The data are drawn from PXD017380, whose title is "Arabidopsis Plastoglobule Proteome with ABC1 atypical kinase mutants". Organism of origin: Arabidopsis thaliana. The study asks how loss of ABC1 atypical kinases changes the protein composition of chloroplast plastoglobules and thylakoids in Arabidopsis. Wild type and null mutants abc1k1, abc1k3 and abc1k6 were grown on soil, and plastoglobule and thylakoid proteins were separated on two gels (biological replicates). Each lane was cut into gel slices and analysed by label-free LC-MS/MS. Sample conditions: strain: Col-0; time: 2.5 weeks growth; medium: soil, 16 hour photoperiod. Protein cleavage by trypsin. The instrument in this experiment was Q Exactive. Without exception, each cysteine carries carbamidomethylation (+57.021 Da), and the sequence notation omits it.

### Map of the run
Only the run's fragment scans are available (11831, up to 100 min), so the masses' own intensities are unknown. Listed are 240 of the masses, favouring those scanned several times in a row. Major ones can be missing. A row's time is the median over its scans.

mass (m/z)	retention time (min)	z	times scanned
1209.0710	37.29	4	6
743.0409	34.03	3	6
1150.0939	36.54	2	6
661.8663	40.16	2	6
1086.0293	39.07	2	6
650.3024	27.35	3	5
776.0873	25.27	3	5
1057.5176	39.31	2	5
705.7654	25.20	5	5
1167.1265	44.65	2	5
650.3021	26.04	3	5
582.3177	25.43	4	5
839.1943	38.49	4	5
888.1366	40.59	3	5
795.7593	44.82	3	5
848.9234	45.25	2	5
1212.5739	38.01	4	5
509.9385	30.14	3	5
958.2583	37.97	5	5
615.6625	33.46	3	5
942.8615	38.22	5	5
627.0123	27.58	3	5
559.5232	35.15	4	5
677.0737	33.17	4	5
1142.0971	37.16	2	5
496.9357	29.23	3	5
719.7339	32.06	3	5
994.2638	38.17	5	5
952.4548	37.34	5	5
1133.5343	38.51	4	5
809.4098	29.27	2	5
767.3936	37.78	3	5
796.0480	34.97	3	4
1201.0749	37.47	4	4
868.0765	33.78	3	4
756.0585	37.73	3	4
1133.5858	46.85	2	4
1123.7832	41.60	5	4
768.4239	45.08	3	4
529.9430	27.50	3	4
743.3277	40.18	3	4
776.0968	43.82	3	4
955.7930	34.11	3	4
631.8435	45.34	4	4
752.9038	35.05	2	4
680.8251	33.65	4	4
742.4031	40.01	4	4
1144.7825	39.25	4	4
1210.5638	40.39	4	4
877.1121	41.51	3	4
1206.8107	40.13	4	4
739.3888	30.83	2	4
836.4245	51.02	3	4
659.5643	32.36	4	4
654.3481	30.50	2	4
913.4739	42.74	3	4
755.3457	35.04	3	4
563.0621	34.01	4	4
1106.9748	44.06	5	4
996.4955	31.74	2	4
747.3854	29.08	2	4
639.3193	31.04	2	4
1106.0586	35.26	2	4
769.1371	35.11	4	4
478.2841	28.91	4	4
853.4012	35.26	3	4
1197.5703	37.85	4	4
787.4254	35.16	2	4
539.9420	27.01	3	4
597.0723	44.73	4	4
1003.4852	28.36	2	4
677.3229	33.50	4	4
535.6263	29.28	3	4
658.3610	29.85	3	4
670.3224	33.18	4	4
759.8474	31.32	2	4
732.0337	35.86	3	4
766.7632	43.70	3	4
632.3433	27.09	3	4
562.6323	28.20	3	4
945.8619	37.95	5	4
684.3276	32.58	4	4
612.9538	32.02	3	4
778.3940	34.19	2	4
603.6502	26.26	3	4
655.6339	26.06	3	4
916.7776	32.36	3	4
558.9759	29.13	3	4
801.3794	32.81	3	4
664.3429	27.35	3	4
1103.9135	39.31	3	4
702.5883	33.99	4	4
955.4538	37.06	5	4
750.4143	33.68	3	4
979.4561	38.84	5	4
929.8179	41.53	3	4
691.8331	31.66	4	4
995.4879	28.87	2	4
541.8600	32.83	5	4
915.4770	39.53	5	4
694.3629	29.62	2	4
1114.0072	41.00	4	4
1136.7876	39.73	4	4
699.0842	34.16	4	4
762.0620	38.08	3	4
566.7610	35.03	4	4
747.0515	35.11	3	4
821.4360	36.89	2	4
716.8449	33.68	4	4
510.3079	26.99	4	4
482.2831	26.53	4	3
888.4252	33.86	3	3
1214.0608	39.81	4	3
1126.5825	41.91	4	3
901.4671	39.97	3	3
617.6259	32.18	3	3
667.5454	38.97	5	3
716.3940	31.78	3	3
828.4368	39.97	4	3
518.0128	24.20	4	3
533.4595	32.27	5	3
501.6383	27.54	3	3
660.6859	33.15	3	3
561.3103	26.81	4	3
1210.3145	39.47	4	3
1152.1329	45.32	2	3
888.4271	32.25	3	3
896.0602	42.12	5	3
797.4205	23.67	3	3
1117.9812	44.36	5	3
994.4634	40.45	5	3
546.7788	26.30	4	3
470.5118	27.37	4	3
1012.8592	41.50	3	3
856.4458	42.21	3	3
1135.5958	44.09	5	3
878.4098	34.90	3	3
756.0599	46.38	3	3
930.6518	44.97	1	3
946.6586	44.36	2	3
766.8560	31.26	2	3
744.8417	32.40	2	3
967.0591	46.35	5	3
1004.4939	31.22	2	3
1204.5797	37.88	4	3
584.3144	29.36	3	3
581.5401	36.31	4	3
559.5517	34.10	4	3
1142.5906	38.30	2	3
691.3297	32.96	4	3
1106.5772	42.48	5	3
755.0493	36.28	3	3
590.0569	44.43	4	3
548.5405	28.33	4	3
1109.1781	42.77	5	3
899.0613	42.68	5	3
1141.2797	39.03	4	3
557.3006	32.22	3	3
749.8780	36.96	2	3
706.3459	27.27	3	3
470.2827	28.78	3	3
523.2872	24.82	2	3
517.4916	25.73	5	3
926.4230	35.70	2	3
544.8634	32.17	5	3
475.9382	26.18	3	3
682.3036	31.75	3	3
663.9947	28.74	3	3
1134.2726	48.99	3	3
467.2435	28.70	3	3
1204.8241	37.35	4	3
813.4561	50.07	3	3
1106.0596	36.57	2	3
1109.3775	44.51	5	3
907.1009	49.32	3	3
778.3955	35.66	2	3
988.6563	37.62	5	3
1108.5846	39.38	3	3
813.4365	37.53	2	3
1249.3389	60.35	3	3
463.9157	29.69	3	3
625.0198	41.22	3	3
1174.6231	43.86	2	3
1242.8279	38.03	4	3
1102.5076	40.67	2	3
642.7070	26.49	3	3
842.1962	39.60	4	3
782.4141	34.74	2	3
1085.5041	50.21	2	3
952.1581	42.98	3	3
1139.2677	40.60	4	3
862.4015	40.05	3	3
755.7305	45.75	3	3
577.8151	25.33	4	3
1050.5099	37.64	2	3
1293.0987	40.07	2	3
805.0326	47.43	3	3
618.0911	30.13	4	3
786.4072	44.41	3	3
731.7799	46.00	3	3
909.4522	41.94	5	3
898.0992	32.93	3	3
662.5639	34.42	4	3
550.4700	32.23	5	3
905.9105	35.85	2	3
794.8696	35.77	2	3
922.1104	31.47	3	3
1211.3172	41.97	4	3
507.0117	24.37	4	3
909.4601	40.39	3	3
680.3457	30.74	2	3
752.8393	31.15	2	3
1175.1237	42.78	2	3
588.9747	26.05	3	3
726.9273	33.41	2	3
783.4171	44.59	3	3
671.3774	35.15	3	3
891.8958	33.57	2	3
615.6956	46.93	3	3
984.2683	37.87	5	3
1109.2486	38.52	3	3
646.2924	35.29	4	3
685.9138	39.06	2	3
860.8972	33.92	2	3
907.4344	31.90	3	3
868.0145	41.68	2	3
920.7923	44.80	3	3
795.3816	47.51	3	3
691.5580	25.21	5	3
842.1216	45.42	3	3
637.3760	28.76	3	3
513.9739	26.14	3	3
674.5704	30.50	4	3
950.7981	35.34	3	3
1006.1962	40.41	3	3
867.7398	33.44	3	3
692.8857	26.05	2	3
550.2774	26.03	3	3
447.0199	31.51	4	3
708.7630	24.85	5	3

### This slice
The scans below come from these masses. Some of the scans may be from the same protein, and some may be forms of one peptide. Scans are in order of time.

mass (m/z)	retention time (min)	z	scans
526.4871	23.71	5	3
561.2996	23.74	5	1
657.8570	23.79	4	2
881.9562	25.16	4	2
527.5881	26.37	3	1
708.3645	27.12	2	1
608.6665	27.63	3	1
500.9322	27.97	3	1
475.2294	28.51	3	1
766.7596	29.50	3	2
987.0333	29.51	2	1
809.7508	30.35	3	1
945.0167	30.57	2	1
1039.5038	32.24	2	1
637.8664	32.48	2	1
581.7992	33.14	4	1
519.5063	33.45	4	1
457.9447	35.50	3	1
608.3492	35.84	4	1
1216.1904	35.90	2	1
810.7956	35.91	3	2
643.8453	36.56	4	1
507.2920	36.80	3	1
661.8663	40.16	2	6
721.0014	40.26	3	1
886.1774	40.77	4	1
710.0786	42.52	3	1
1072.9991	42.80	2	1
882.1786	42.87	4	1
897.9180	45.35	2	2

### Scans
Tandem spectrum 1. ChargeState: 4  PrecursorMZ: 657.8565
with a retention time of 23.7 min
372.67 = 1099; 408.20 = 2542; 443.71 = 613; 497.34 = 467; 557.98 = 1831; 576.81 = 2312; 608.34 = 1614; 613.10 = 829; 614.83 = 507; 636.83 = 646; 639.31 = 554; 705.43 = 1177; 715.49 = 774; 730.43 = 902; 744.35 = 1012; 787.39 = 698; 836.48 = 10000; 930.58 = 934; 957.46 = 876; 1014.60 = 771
Candidate peptides:
1) SSKDSPAAAAAPDGATATKPKPPPIGPK - 0.90
Protein: Photosystem I reaction center subunit IV A, chloroplastic (PSAE1, Q9S831)
Matched peaks: {"y7": 705.43, "y9": 930.58, "y15^2": 730.43, "y17^2": 836.48, "y17^3": 557.98, "b8": 744.35, "b9^2": 408.20, "b10^2": 443.71, "b11": 957.46}

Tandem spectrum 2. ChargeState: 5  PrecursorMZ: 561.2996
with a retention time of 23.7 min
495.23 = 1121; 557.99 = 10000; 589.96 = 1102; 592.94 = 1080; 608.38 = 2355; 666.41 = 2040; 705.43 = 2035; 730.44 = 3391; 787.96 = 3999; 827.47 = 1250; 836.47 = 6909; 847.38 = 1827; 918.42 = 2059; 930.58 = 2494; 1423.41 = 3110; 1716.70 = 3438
Against scan 1, this peptide measures about 174.06 Da heavier. The peaks in common include scan 1's y7, y9, y15^2, y17^2 and y17^3. Moved by the same mass, divided by the ion's charge: scan 1's b8 to 918.42 (b10 here), b9^2 to 495.23 (b11^2 here).
Candidate peptides:
1) SSSSKDSPAAAAAPDGATATKPKPPPIGPK - 0.90
Protein: Photosystem I reaction center subunit IV A, chloroplastic (PSAE1, Q9S831)
Matched peaks: {"y6": 608.38, "y7": 705.43, "y9": 930.58, "y13^2": 666.41, "y15^2": 730.44, "y16^2": 787.96, "y17^2": 836.47, "y17^3": 557.99, "b9": 847.38, "b10": 918.42, "b11^2": 495.23, "y17-H2O^2": 827.47}

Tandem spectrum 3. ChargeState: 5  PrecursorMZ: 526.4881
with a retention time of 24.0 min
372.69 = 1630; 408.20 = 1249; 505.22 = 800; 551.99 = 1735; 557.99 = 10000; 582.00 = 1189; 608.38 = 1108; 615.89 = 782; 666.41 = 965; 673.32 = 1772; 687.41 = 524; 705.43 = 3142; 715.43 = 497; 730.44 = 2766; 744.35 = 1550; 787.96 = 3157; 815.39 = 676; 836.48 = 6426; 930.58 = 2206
The same neutral mass as scan 1, in a different charge state and at about the same time. Recurring here: that scan's b8, b9^2, y7, y9, y15^2, y17^2 and y17^3.
Candidate peptides:
1) SSKDSPAAAAAPDGATATKPKPPPIGPK - 0.90
Protein: Photosystem I reaction center subunit IV A, chloroplastic (PSAE1, Q9S831)
Matched peaks: {"y6": 608.38, "y7": 705.43, "y9": 930.58, "y12^2": 615.89, "y13^2": 666.41, "y15^2": 730.44, "y16^2": 787.96, "y17^2": 836.48, "y17^3": 557.99, "b5": 505.22, "b7": 673.32, "b8": 744.35, "b9": 815.39, "b9^2": 408.20}

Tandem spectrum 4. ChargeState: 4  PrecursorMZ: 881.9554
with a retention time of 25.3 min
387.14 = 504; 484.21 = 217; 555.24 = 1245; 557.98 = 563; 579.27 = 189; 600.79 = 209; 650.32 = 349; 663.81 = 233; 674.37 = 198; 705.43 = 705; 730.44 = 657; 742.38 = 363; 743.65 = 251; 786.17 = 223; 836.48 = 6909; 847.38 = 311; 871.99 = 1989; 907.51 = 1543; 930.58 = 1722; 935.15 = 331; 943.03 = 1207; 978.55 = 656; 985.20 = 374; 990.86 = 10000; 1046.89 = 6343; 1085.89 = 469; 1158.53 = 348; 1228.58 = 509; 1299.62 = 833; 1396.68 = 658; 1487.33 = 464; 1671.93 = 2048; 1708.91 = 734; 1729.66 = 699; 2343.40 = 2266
Relative to scan 2, this peptide measures about 722.33 Da heavier. Shared peaks include scan 2's y7, y9, y15^2, y17^2 and y17^3.
Candidate peptides:
1) AAEDPAPASSSSKDSPAAAAAPDGATATKPKPPPIGPK - 0.90
Protein: Photosystem I reaction center subunit IV A, chloroplastic (PSAE1, Q9S831)
Matched peaks: {"y7": 705.43, "y9": 930.58, "y15^2": 730.44, "y17": 1671.93, "y17^2": 836.48, "y17^3": 557.98, "y18^2": 871.99, "y19^2": 907.51, "y20^2": 943.03, "y21^2": 978.55, "y32^3": 990.86, "y34^3": 1046.89, "b5": 484.21, "b6": 555.24, "b19-H2O^2": 847.38}

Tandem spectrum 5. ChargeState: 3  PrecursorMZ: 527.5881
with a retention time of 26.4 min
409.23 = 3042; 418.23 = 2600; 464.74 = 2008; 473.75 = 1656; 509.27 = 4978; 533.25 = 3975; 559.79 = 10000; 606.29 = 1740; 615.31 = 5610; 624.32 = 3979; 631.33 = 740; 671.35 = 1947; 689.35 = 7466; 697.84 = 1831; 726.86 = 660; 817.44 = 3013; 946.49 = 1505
Candidate peptides:
1) EGFETAEKGVDAAEK - 0.99
Protein: YCF37 (AXX17_At2g19300, A0A178VUP0)
Matched peaks: {"y4": 418.23, "y5": 533.25, "y7": 689.35, "y8": 817.44, "y8^2": 409.23, "y9": 946.49, "y9^2": 473.75, "y10^2": 509.27, "y11^2": 559.79, "y12^2": 624.32, "y13^2": 697.84, "y6-NH3": 615.31, "y7-H2O": 671.35, "y9-H2O^2": 464.74}

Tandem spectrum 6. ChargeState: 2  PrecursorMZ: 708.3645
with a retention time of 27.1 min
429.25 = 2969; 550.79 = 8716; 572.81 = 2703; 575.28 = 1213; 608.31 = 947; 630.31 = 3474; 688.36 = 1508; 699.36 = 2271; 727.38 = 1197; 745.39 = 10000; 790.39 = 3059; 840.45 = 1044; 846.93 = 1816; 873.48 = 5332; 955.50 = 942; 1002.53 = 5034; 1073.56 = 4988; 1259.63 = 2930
Candidate peptides:
1) GVDAAEKGLEAAER - 0.99
Protein: YCF37 (AXX17_At2g19300, A0A178VUP0)
Matched peaks: {"y5": 575.28, "y6": 688.36, "y7": 745.39, "y8": 873.48, "y9": 1002.53, "y10": 1073.56, "y11^2": 572.81, "y12": 1259.63, "y12^2": 630.31, "y7-H2O": 727.38, "parent-H2O^2": 699.36}

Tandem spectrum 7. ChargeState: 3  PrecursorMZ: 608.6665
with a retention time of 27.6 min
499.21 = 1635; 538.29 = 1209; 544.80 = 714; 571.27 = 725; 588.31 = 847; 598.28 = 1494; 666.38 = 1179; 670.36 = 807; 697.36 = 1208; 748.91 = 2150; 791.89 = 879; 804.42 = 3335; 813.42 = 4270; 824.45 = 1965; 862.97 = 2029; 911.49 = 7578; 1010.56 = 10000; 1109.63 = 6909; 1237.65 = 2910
Candidate peptides:
1) VVEGTTQVVSGTKYDLK - 0.99
Protein: Cysteine proteinase inhibitor 4 (CYS4, Q84WT8)
Matched peaks: {"y4": 538.29, "y5": 666.38, "y7": 824.45, "y8": 911.49, "y9": 1010.56, "y10": 1109.63, "y14^2": 748.91, "y15^2": 813.42, "y16^2": 862.97, "y15-H2O^2": 804.42, "b7-H2O": 697.36}

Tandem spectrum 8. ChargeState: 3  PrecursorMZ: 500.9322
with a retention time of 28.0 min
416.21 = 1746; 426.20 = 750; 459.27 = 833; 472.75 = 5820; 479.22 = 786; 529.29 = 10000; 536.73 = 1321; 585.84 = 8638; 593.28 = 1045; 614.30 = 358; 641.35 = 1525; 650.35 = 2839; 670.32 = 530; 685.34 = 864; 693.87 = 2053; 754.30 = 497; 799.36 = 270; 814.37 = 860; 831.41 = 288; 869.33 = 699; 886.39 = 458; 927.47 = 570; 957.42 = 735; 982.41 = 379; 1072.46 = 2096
Candidate peptides:
1) GGSELLIEAGDQRR - 0.99
Protein: ATPase GET3D, chloroplastic (GET3D, Q6DYE4)
Matched peaks: {"y3": 459.27, "y7": 831.41, "y7^2": 416.21, "y8^2": 472.75, "y9^2": 529.29, "y10^2": 585.84, "y11^2": 650.35, "y12^2": 693.87, "b10": 927.47, "y5-NH3": 614.30, "y6-NH3": 685.34, "y7-NH3": 814.37, "y11-H2O^2": 641.35, "b5-H2O": 426.20}
Likely also present: TTLIDASEHDVDGK, charge 3, m/z 500.91; its peaks: y6 670.32, y8 886.39, y9 957.42, y10 1072.46

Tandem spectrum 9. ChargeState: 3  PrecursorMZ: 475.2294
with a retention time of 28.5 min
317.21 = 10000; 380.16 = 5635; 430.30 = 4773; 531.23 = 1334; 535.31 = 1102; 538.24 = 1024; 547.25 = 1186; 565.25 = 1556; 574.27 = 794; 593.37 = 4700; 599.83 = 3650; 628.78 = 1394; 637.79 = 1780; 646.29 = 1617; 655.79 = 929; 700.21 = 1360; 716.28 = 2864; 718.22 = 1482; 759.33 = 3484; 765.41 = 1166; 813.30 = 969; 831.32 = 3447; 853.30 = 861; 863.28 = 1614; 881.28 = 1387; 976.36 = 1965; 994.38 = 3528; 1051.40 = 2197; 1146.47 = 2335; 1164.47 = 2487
Candidate peptides:
1) IYDKDGDYIGIK plus an aluminium ion in place of three protons (+23.958 Da), site not determined - 0.90
Protein: PLAT domain-containing protein 1 (PLAT1, O65660)
Matched peaks: {"y4": 430.30, "y5": 593.37, "y7": 765.41, "y10^2": 574.27, "y11^2": 655.79, "b6": 716.28, "b7": 831.32, "b8": 994.38, "b10": 1164.47, "y10-H2O^2": 565.25, "b7-H2O": 813.30, "b8-H2O": 976.36, "b10-H2O": 1146.47}

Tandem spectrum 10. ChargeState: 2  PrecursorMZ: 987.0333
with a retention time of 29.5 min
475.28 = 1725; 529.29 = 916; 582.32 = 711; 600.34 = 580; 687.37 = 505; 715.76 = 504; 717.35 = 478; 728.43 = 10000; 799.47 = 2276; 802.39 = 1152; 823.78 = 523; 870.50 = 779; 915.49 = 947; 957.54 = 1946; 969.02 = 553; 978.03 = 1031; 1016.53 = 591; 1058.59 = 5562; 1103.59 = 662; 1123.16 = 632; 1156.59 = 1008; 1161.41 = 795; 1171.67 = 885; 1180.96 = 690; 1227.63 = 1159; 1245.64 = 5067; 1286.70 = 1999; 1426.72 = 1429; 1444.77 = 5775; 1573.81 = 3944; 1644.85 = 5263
Candidate peptides: unknown

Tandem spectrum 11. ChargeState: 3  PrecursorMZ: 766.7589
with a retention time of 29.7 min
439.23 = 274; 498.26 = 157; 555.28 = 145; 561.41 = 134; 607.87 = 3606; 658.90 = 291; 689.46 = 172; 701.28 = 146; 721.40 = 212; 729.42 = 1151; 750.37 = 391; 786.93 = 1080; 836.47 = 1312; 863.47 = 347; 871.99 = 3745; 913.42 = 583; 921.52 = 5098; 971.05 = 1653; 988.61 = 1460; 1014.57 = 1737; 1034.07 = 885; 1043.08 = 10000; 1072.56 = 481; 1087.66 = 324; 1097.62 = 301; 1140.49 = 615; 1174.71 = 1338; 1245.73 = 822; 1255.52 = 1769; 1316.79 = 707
Candidate peptides:
1) NVGSVVAVDQDPKTRYPVVVR - 0.90
Protein: Photosystem I reaction center subunit IV A, chloroplastic (PSAE1, Q9S831) (or a close relative)
Matched peaks: {"y10^2": 607.87, "y12^2": 729.42, "y13^2": 786.93, "y14^2": 836.47, "y15^2": 871.99, "y16^2": 921.52, "y17^2": 971.05, "y18^2": 1014.57, "y19^2": 1043.08, "y15-NH3^2": 863.47, "y19-H2O^2": 1034.07, "b5-H2O": 439.23}

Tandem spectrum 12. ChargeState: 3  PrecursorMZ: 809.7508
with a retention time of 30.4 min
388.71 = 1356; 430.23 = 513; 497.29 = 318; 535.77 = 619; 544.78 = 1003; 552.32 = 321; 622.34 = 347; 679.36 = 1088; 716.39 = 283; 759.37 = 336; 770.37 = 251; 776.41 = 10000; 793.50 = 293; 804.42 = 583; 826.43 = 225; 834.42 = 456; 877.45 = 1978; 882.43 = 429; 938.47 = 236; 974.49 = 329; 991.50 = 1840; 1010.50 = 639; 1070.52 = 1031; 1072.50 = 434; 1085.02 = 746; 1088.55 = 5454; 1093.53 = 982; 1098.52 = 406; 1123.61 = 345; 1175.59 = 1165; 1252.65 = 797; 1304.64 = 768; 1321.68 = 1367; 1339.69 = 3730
Candidate peptides:
1) IKFYKLNTDESPNTPGQYGVR - 0.99
Protein: Thioredoxin M2, chloroplastic (TRXM2, Q9SEU8)
Matched peaks: {"y5": 622.34, "y6": 679.36, "y7": 776.41, "y7^2": 388.71, "y8": 877.45, "y9": 991.50, "y10": 1088.55, "y10^2": 544.78, "y11": 1175.59, "y12": 1304.64, "y17^2": 938.47, "y19^2": 1093.53, "b4": 552.32, "b6": 793.50, "b9": 1123.61, "b10": 1252.65, "b11": 1339.69, "b14^2": 826.43, "y7-NH3": 759.37, "y8-H2O^2": 430.23, "y9-NH3": 974.49, "y10-H2O": 1070.52, "y10-H2O^2": 535.77, "y19-NH3^2": 1085.02, "b11-H2O": 1321.68}

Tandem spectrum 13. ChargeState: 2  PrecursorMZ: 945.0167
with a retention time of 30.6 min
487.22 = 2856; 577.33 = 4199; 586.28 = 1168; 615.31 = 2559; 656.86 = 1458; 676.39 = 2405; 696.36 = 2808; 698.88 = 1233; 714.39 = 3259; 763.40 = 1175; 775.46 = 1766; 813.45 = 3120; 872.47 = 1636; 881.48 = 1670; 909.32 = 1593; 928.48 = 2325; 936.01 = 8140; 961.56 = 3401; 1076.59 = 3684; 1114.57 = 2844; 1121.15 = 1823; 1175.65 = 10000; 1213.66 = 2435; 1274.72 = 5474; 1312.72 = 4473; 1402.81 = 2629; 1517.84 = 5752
Candidate peptides:
1) KNEDKVVDSVVVTELSK - 0.99
Protein: CDGSH iron-sulfur domain-containing protein NEET (NEET, Q9FLI7)
Matched peaks: {"y5": 577.33, "y6": 676.39, "y7": 775.46, "y9": 961.56, "y10": 1076.59, "y11": 1175.65, "y12": 1274.72, "y13": 1402.81, "y14": 1517.84, "b4": 487.22, "b5": 615.31, "b6": 714.39, "b7": 813.45, "b8": 928.48, "b10": 1114.57, "b11": 1213.66, "b12": 1312.72, "b12^2": 656.86, "y16-NH3^2": 872.47, "b6-H2O": 696.36, "b13-NH3^2": 698.88, "b14-NH3^2": 763.40, "parent-H2O^2": 936.01}

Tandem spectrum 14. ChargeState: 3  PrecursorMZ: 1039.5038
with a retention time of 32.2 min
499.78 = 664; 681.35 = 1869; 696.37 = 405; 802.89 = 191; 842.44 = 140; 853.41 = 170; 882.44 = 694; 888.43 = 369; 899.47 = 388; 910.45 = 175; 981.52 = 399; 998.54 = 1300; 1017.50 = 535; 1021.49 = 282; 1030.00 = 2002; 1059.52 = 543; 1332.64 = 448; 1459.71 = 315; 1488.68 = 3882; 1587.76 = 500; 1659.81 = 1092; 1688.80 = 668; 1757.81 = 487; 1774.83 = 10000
Candidate peptides: no peptide assigned

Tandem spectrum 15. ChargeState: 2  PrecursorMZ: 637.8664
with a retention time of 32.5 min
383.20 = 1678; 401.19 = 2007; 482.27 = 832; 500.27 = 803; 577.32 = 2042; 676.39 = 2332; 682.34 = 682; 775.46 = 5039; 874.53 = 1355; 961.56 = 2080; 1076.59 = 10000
Against scan 13, this peptide measures about 614.30 Da lighter. The peaks in common include that scan's y5, y6, y7, y9 and y10. Moved by the same mass: scan 13's b10 to 500.27 (b5 here).
Candidate peptides:
1) VVDSVVVTELSK - 0.99
Protein: CDGSH iron-sulfur domain-containing protein NEET (NEET, Q9FLI7)
Matched peaks: {"y5": 577.32, "y6": 676.39, "y7": 775.46, "y8": 874.53, "y9": 961.56, "y10": 1076.59, "b5": 500.27, "b4-H2O": 383.20, "b5-H2O": 482.27}

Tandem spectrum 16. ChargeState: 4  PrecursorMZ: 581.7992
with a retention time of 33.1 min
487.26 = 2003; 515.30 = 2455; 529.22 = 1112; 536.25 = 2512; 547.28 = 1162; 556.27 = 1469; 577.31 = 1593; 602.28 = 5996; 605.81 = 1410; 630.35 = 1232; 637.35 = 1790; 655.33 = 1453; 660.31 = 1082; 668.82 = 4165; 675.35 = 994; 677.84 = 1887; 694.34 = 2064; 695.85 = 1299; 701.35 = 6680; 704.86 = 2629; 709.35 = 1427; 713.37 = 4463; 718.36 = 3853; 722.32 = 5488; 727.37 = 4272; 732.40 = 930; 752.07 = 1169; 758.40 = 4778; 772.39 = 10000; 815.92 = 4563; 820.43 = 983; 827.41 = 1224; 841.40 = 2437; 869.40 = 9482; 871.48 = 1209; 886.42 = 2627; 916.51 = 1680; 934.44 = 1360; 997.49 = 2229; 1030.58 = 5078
Candidate peptides:
1) RESYWFKNVGSVVAVDQDPK - 0.99
Protein: Photosystem I reaction center subunit IV A, chloroplastic (PSAE1, Q9S831)
Matched peaks: {"y4": 487.26, "y5": 602.28, "y6": 701.35, "y7": 772.39, "b4": 536.25, "b5": 722.32, "b6": 869.40, "b7": 997.49, "b8^2": 556.27, "b9^2": 605.81, "b11^2": 677.84, "b12^2": 727.37, "b18^3": 694.34, "y13-H2O^2": 655.33, "b8-H2O^2": 547.28, "b11-H2O^2": 668.82, "b12-H2O^2": 718.36, "a6": 841.40, "parent-H2O^4": 577.31}

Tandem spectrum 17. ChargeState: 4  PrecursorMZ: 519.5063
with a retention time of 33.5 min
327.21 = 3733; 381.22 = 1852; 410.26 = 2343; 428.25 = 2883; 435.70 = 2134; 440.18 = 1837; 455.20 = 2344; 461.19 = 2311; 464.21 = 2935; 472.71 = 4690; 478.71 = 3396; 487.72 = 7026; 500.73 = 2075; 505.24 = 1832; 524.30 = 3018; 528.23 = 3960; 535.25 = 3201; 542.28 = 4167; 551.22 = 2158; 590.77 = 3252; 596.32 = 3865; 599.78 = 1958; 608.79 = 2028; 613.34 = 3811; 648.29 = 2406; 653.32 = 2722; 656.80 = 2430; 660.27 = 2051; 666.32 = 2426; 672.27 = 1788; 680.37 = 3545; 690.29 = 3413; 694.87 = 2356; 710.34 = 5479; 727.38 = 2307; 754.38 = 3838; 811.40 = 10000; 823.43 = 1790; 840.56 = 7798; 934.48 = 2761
Candidate peptides:
1) GGRGFGGRGGGPGFGPGGPGFGGR - 0.35
2) ATGNFNASNLIGNGGFGATYK isolated at M+1 - 0.05
More than one sequence is compatible with the scan.
Matched peaks under the best match: {"y14^2": 608.79, "b8-H2O": 727.38, "b20-H2O^2": 811.40}

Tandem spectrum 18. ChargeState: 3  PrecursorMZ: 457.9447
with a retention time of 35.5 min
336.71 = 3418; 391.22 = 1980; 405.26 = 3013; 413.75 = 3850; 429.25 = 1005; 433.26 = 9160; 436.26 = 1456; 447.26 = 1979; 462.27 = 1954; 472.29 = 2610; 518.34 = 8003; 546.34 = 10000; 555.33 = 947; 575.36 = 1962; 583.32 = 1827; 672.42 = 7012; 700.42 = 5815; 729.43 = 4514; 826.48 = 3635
Candidate peptides:
1) RLYIPGPLAFPK - 0.99
Protein: Peptidyl-prolyl cis-trans isomerase FKBP16-3, chloroplastic (FKBP16-3, O22870)
Matched peaks: {"y4": 462.27, "y5": 575.36, "y6": 672.42, "y7": 729.43, "y8": 826.48, "y8^2": 413.75, "b3": 433.26, "b4": 546.34, "b6": 700.42, "b8-NH3^2": 447.26, "a3": 405.26, "PLAF internal": 429.25, "PGPLAF internal": 583.32}

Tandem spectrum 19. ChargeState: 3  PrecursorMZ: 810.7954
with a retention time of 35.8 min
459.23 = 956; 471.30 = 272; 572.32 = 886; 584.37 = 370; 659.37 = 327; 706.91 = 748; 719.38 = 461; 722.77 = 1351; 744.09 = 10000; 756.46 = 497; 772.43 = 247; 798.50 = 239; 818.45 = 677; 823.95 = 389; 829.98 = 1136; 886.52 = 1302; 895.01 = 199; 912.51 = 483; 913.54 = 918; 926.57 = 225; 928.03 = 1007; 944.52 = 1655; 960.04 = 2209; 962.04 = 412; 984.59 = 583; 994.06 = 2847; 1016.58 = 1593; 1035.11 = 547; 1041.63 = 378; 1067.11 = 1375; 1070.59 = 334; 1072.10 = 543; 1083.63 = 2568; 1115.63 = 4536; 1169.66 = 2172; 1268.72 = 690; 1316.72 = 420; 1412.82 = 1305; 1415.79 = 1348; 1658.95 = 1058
Candidate peptides:
1) SIPTIM(+15.99)IFVGGEKKDTIIGAVPK - 0.99
Protein: Thioredoxin M2, chloroplastic (TRXM2, Q9SEU8)
Matched peaks: {"y5": 471.30, "y6": 584.37, "y8": 798.50, "y9": 913.54, "y10": 1041.63, "y14": 1412.82, "y14^2": 706.91, "y15^2": 756.46, "y16": 1658.95, "y16^2": 829.98, "y17^2": 886.52, "y18^2": 960.04, "y19^2": 1016.58, "y20^2": 1067.11, "y21^2": 1115.63, "y21^3": 744.09, "b7": 772.43, "y19-CH4SO^2": 984.59, "y20-CH4SO^2": 1035.11, "y21-CH4SO^2": 1083.63, "PTIM(+15.99) internal": 459.23, "PTIM(+15.99)I internal": 572.32, "PTIM(+15.99)IF internal": 719.38}

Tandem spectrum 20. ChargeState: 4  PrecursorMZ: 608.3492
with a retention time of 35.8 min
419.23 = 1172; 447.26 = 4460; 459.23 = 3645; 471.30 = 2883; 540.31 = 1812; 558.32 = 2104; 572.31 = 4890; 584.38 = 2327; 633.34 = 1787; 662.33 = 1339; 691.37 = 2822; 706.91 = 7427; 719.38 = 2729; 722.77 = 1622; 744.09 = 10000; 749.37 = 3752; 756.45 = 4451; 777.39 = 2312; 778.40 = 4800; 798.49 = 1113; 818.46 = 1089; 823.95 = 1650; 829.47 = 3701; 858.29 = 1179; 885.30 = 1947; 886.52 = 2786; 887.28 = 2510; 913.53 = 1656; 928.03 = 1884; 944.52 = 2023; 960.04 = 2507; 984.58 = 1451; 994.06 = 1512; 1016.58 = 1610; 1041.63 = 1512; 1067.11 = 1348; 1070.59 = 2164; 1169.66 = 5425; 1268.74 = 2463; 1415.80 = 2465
The same neutral mass as scan 19, at another charge and at about the same time. Shared peaks include scan 19's y10, y14^2, y15^2, y17^2, y18^2, y19^2, y20^2 and y21^3.
Candidate peptides:
1) SIPTIM(+15.99)IFVGGEKKDTIIGAVPK - 0.99
Protein: Thioredoxin M2, chloroplastic (TRXM2, Q9SEU8)
Matched peaks: {"y5": 471.30, "y6": 584.38, "y9": 913.53, "y10": 1041.63, "y14^2": 706.91, "y15^2": 756.45, "y17^2": 886.52, "y18^2": 960.04, "y19^2": 1016.58, "y20^2": 1067.11, "y21^3": 744.09, "y21^4": 558.32, "PTIM(+15.99)IF internal": 719.38}

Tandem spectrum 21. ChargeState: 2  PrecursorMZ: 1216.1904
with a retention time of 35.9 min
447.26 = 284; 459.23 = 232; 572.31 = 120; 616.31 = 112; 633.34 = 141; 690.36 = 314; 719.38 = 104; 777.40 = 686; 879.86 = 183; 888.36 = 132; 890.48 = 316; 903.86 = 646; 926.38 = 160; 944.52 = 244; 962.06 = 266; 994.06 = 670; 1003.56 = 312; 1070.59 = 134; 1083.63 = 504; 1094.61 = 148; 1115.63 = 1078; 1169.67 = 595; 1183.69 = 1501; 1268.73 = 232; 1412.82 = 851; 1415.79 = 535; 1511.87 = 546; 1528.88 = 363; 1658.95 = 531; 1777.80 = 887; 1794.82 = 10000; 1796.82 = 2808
Candidate peptides:
1) SIPTIM(+15.99)IFVGGEKKDTIIGAVPK isolated at M+1 - 0.55
Protein: Thioredoxin M2, chloroplastic (TRXM2, Q9SEU8), if the peptide is right
Matched peaks: {"y14": 1412.82, "y15": 1511.87, "y16": 1658.95, "y21^2": 1115.63, "y21-CH4SO^2": 1083.63, "parent-CH4SO^2": 1183.69}

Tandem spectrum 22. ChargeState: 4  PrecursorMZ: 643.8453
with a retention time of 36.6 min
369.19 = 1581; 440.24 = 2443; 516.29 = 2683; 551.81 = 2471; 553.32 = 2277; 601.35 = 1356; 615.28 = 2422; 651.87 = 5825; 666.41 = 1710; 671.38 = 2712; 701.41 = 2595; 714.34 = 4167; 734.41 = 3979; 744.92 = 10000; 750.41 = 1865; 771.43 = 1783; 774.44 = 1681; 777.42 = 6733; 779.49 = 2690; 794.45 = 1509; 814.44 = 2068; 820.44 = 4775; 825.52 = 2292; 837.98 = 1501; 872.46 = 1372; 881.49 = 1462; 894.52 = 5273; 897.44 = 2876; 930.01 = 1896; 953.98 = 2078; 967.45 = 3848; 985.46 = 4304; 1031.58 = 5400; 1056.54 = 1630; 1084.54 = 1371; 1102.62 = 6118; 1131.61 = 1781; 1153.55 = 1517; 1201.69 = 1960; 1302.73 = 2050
Candidate peptides:
1) (+42.01)-AEESRVPSSVSVTVAHDLLLAGHR - 0.99
Protein: Thiosulfate sulfurtransferase 16, chloroplastic (STR16, Q39129)
Matched peaks: {"y4": 440.24, "y5": 553.32, "y6": 666.41, "y7": 779.49, "y8": 894.52, "y9": 1031.58, "y9^2": 516.29, "y10": 1102.62, "y10^2": 551.81, "y11": 1201.69, "y12": 1302.73, "y12^2": 651.87, "y13^2": 701.41, "y14^2": 744.92, "y15^2": 794.45, "y16^2": 837.98, "y17^2": 881.49, "y18^2": 930.01, "y21^3": 734.41, "y22^3": 777.42, "y23^3": 820.44, "b5": 615.28, "b6": 714.34, "b9": 985.46, "b10": 1084.54, "b17^2": 897.44, "b18^2": 953.98, "b9-H2O": 967.45, "b11-H2O": 1153.55, "a10": 1056.54}

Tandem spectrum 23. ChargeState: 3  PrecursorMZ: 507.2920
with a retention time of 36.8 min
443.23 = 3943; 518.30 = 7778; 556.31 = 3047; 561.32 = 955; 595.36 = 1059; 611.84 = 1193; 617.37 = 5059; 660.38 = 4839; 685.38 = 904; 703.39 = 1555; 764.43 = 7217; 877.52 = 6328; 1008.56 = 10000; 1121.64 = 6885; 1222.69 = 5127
Against scan 19, this peptide measures about 910.51 Da lighter. Moved by the same mass, divided by the ion's charge: scan 19's y19^2 to 561.32 (y10^2 here), y20^2 to 611.84 (y11^2 here), y21^2 to 660.38 (y12^2 here).
Candidate peptides:
1) SIPTIMIFVGGEKK - 0.99
Protein: Thioredoxin M2, chloroplastic (TRXM2, Q9SEU8)
Matched peaks: {"y5": 518.30, "y6": 617.37, "y7": 764.43, "y8": 877.52, "y9": 1008.56, "y10": 1121.64, "y10^2": 561.32, "y11": 1222.69, "y11^2": 611.84, "y12^2": 660.38, "PTIMIF internal": 703.39}

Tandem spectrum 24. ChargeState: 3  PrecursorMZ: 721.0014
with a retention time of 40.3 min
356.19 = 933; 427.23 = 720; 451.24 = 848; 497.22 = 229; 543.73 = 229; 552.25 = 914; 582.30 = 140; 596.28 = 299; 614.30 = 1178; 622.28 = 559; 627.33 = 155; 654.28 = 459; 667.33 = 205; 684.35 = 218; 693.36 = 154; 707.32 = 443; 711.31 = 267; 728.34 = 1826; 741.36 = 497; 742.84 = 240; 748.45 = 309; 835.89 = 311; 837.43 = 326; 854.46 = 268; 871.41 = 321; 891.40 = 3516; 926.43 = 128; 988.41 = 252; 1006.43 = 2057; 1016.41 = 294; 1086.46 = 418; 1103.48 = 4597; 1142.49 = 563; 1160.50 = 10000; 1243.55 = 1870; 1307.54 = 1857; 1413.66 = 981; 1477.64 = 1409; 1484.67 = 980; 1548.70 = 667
Candidate peptides:
1) NLQAWAGLM(+15.99)GPDYNYFER - 0.99
Protein: PLAT domain-containing protein 1 (PLAT1, O65660)
Matched peaks: {"y3": 451.24, "y4": 614.30, "y5": 728.34, "y6": 891.40, "y7": 1006.43, "y8": 1103.48, "y8^2": 552.25, "y9": 1160.50, "y10": 1307.54, "y10^2": 654.28, "y12": 1477.64, "y13": 1548.70, "b4": 427.23, "b6": 684.35, "b7": 741.36, "b8": 854.46, "y5-NH3": 711.31, "y7-H2O": 988.41, "y8-NH3": 1086.46, "y8-NH3^2": 543.73, "y9-H2O": 1142.49, "y10-CH4SO": 1243.55, "y10-CH4SO^2": 622.28, "b5-NH3": 596.28, "b6-NH3": 667.33, "b8-NH3": 837.43}

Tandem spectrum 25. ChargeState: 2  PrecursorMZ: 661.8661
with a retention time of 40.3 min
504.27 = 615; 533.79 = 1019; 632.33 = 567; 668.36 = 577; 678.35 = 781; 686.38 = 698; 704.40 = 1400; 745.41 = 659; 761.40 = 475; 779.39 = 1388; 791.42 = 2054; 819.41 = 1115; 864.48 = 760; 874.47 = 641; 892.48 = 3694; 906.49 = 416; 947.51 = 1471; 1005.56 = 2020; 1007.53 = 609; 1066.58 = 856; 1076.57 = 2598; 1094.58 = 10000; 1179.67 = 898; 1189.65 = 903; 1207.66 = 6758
Candidate peptides:
1) TTLTSSLDKFLP - 0.99
Protein: Thioredoxin M2, chloroplastic (TRXM2, Q9SEU8)
Matched peaks: {"y8": 906.49, "y9": 1007.53, "b5": 504.27, "b7": 704.40, "b8": 819.41, "b9": 947.51, "b10": 1094.58, "b11": 1207.66, "b7-H2O": 686.38, "b10-H2O": 1076.57, "b11-H2O": 1189.65, "a8": 791.42, "a10": 1066.58, "a11": 1179.67}

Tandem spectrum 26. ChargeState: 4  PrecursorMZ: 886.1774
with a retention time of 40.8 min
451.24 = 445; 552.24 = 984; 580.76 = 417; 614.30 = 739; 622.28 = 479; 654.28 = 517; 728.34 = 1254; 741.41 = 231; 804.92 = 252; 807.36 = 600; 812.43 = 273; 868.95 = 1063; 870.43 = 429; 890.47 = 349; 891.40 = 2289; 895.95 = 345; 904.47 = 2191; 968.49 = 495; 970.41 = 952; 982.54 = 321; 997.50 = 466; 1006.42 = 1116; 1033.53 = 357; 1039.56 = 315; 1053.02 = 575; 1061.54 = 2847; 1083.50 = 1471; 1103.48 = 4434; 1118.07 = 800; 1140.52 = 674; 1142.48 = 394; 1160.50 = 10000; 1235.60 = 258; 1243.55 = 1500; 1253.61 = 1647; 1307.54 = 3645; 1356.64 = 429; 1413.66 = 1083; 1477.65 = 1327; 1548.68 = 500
Relative to scan 24, the neutral mass is about 1380.70 Da heavier. Recurring here: scan 24's y7, y8, y8^2, y9, y10, y10^2, y12 and y13.
Candidate peptides:
1) IYDKDGDYIGIKNLQAWAGLM(+15.99)GPDYNYFER - 0.99
Protein: PLAT domain-containing protein 1 (PLAT1, O65660)
Matched peaks: {"y3": 451.24, "y4": 614.30, "y5": 728.34, "y6": 891.40, "y7": 1006.42, "y8": 1103.48, "y8^2": 552.24, "y9": 1160.50, "y9^2": 580.76, "y10": 1307.54, "y10^2": 654.28, "y12": 1477.65, "y13": 1548.68, "b7": 807.36, "b8": 970.41, "b9": 1083.50, "b10": 1140.52, "b11": 1253.61, "b14^2": 804.92, "b15^2": 868.95, "b16^2": 904.47, "b17^2": 997.50, "b19^2": 1061.54, "b20^2": 1118.07, "y9-H2O": 1142.48, "y10-CH4SO": 1243.55, "b11-H2O": 1235.60, "b16-NH3^2": 895.95, "b19-NH3^2": 1053.02}

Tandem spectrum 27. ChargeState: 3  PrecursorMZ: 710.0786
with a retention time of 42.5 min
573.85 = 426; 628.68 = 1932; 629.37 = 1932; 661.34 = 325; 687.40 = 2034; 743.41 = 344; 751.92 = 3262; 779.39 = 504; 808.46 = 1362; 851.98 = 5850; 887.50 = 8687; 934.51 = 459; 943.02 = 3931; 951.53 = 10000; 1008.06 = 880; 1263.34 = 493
Candidate peptides:
1) IIQASLEDISYLLRIPQR - 0.90
Protein: Peptidyl-prolyl cis-trans isomerase CYP37, chloroplastic (CYP37, P82869)
Matched peaks: {"y11^2": 687.40, "y12^2": 751.92, "y14^2": 851.98, "y15^2": 887.50, "y16^2": 951.53, "b14^2": 808.46, "y12-NH3^2": 743.41, "y16-NH3^2": 943.02}

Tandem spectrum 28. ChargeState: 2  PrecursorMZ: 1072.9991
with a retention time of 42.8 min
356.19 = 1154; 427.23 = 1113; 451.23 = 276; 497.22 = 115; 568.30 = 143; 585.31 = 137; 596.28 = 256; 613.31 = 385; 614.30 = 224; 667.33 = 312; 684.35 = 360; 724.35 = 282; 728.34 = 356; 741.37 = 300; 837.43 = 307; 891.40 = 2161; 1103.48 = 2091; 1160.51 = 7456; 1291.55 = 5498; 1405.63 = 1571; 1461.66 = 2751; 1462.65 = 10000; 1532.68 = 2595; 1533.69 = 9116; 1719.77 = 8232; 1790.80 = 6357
Against scan 24, this peptide measures about 16.00 Da lighter. Shared peaks include that scan's b6, b7, y3, y4, y5, y6, y8 and y9. Shifted by that mass: that scan's y10 to 1291.55, y12 to 1461.66, y13 to 1532.68.
Candidate peptides:
1) NLQAWAGLMGPDYNYFER - 0.99
Protein: PLAT domain-containing protein 1 (PLAT1, O65660)
Matched peaks: {"y3": 451.23, "y4": 614.30, "y5": 728.34, "y6": 891.40, "y8": 1103.48, "y9": 1160.51, "y10": 1291.55, "y12": 1461.66, "y13": 1532.68, "b3": 356.19, "b4": 427.23, "b5": 613.31, "b6": 684.35, "b7": 741.37, "b5-NH3": 596.28, "b6-NH3": 667.33, "b7-NH3": 724.35, "b8-NH3": 837.43, "a5": 585.31}

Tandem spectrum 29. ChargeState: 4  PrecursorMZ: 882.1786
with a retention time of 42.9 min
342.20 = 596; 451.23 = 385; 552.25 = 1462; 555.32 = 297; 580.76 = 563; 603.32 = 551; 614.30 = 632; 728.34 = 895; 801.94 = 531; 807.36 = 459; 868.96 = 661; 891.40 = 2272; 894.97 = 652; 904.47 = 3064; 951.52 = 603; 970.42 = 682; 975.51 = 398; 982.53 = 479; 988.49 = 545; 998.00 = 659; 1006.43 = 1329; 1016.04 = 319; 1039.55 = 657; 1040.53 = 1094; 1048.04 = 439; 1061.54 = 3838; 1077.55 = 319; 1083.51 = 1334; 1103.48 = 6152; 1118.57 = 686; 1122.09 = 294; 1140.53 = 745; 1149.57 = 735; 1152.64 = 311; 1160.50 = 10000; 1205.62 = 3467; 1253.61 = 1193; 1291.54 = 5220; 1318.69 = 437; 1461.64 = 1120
Against scan 26, the neutral mass is about 16.00 Da lighter. Shared peaks include that scan's y4, y5, y6, y7, y8, y8^2, y9 and y9^2. Shifted by that mass: that scan's y10 to 1291.54, y12 to 1461.64.
Candidate peptides:
1) IYDKDGDYIGIKNLQAWAGLMGPDYNYFER - 0.99
Protein: PLAT domain-containing protein 1 (PLAT1, O65660)
Matched peaks: {"y3": 451.23, "y4": 614.30, "y5": 728.34, "y6": 891.40, "y7": 1006.43, "y8": 1103.48, "y8^2": 552.25, "y9": 1160.50, "y9^2": 580.76, "y10": 1291.54, "y12": 1461.64, "b7": 807.36, "b8": 970.42, "b9": 1083.51, "b10": 1140.53, "b11": 1253.61, "b15^2": 868.96, "b16^2": 904.47, "b16^3": 603.32, "b19^2": 1061.54, "b17-H2O^2": 988.49}

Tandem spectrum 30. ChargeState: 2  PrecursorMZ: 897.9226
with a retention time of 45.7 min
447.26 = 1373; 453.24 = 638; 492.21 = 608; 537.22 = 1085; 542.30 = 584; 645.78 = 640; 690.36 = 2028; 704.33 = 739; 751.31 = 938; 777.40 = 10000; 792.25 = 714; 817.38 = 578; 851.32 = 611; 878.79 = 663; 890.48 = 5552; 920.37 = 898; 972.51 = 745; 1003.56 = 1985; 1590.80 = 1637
Candidate peptides:
1) SSQSDDN(+0.98)GLISNCKLR - 0.60
2) SSQ(+0.98)SDDNGLISNCKLR - 0.15
Protein: RING/FYVE/PHD zinc finger superfamily protein (At5g36670, F4K4G6), if the peptide is right
Matched peaks under the best match: {"y5": 690.36, "y6": 777.40, "y7": 890.48, "y8": 1003.56}

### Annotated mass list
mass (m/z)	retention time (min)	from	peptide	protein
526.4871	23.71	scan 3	SSKDSPAAAAAPDGATATKPKPPPIGPK	PSAE1
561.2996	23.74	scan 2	SSSSKDSPAAAAAPDGATATKPKPPPIGPK	PSAE1
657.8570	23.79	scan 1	SSKDSPAAAAAPDGATATKPKPPPIGPK	PSAE1
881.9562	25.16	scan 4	AAEDPAPASSSSKDSPAAAAAPDGATATKPKPPPIGPK	PSAE1
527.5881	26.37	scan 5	EGFETAEKGVDAAEK	YCF37 (A0A178VUP0)
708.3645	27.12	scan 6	GVDAAEKGLEAAER	YCF37 (A0A178VUP0)
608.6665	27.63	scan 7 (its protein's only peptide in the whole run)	VVEGTTQVVSGTKYDLK	CYS4 (rests on one peptide)
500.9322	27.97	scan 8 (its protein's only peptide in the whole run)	GGSELLIEAGDQRR	GET3D (rests on one peptide)
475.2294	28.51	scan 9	IYDKDGDYIGIK + an aluminium ion in place of three protons (+23.958 Da) (site open)	PLAT1
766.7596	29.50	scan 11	NVGSVVAVDQDPKTRYPVVVR	PSAE1 (or a close relative)
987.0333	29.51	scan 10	unknown	-
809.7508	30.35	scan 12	IKFYKLNTDESPNTPGQYGVR	TRXM2
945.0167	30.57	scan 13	KNEDKVVDSVVVTELSK	NEET
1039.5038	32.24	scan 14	unknown	-
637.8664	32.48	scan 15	VVDSVVVTELSK	NEET
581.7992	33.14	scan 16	RESYWFKNVGSVVAVDQDPK	PSAE1
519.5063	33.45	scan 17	GGRGFGGRGGGPGFGPGGPGFGGR (only a guess)	-
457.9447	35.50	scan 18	RLYIPGPLAFPK	FKBP16-3
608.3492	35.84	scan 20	SIPTIM(+15.99)IFVGGEKKDTIIGAVPK	TRXM2
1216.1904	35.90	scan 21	SIPTIM(+15.99)IFVGGEKKDTIIGAVPK isolated at M+1 (uncertain)	TRXM2, if the peptide is right
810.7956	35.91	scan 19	SIPTIM(+15.99)IFVGGEKKDTIIGAVPK	TRXM2
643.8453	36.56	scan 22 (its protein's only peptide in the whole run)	(+42.01)-AEESRVPSSVSVTVAHDLLLAGHR	STR16 (rests on one peptide)
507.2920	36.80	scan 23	SIPTIMIFVGGEKK	TRXM2
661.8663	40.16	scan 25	TTLTSSLDKFLP	TRXM2
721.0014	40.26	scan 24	NLQAWAGLM(+15.99)GPDYNYFER	PLAT1
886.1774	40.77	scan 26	IYDKDGDYIGIKNLQAWAGLM(+15.99)GPDYNYFER	PLAT1
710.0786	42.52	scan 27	IIQASLEDISYLLRIPQR	CYP37
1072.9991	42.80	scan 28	NLQAWAGLMGPDYNYFER	PLAT1
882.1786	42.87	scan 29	IYDKDGDYIGIKNLQAWAGLMGPDYNYFER	PLAT1
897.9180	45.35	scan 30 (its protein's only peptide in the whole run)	SSQSDDN(+0.98)GLISNCKLR (uncertain)	RING/FYVE/PHD zinc finger superfamily protein (F4K4G6), if the peptide is right (rests on one peptide)

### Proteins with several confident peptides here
- Scans 1, 2, 3, 4, 11 and 16: 5 peptides of Photosystem I reaction center subunit IV A, chloroplastic (PSAE1, Q9S831). These scans cover residues 45-82 and 92-119 of its 143 residues. 1 of the peptides could also come from a close relative.
- Scans 5 and 6: 2 peptides of YCF37 (AXX17_At2g19300, A0A178VUP0). These scans cover residues 96-117 of its 167 residues.
- Scans 9, 24, 26, 28 and 29: 3 peptides of PLAT domain-containing protein 1 (PLAT1, O65660). These scans cover residues 53-82 of its 181 residues.
- Scans 12, 19, 20, 23 and 25: 4 peptides of Thioredoxin M2, chloroplastic (TRXM2, Q9SEU8). These scans cover residues 131-186 of its 186 residues. Scan 21 may belong here too.
- Scans 13 and 15: 2 peptides of CDGSH iron-sulfur domain-containing protein NEET (NEET, Q9FLI7). These scans cover residues 52-68 of its 108 residues.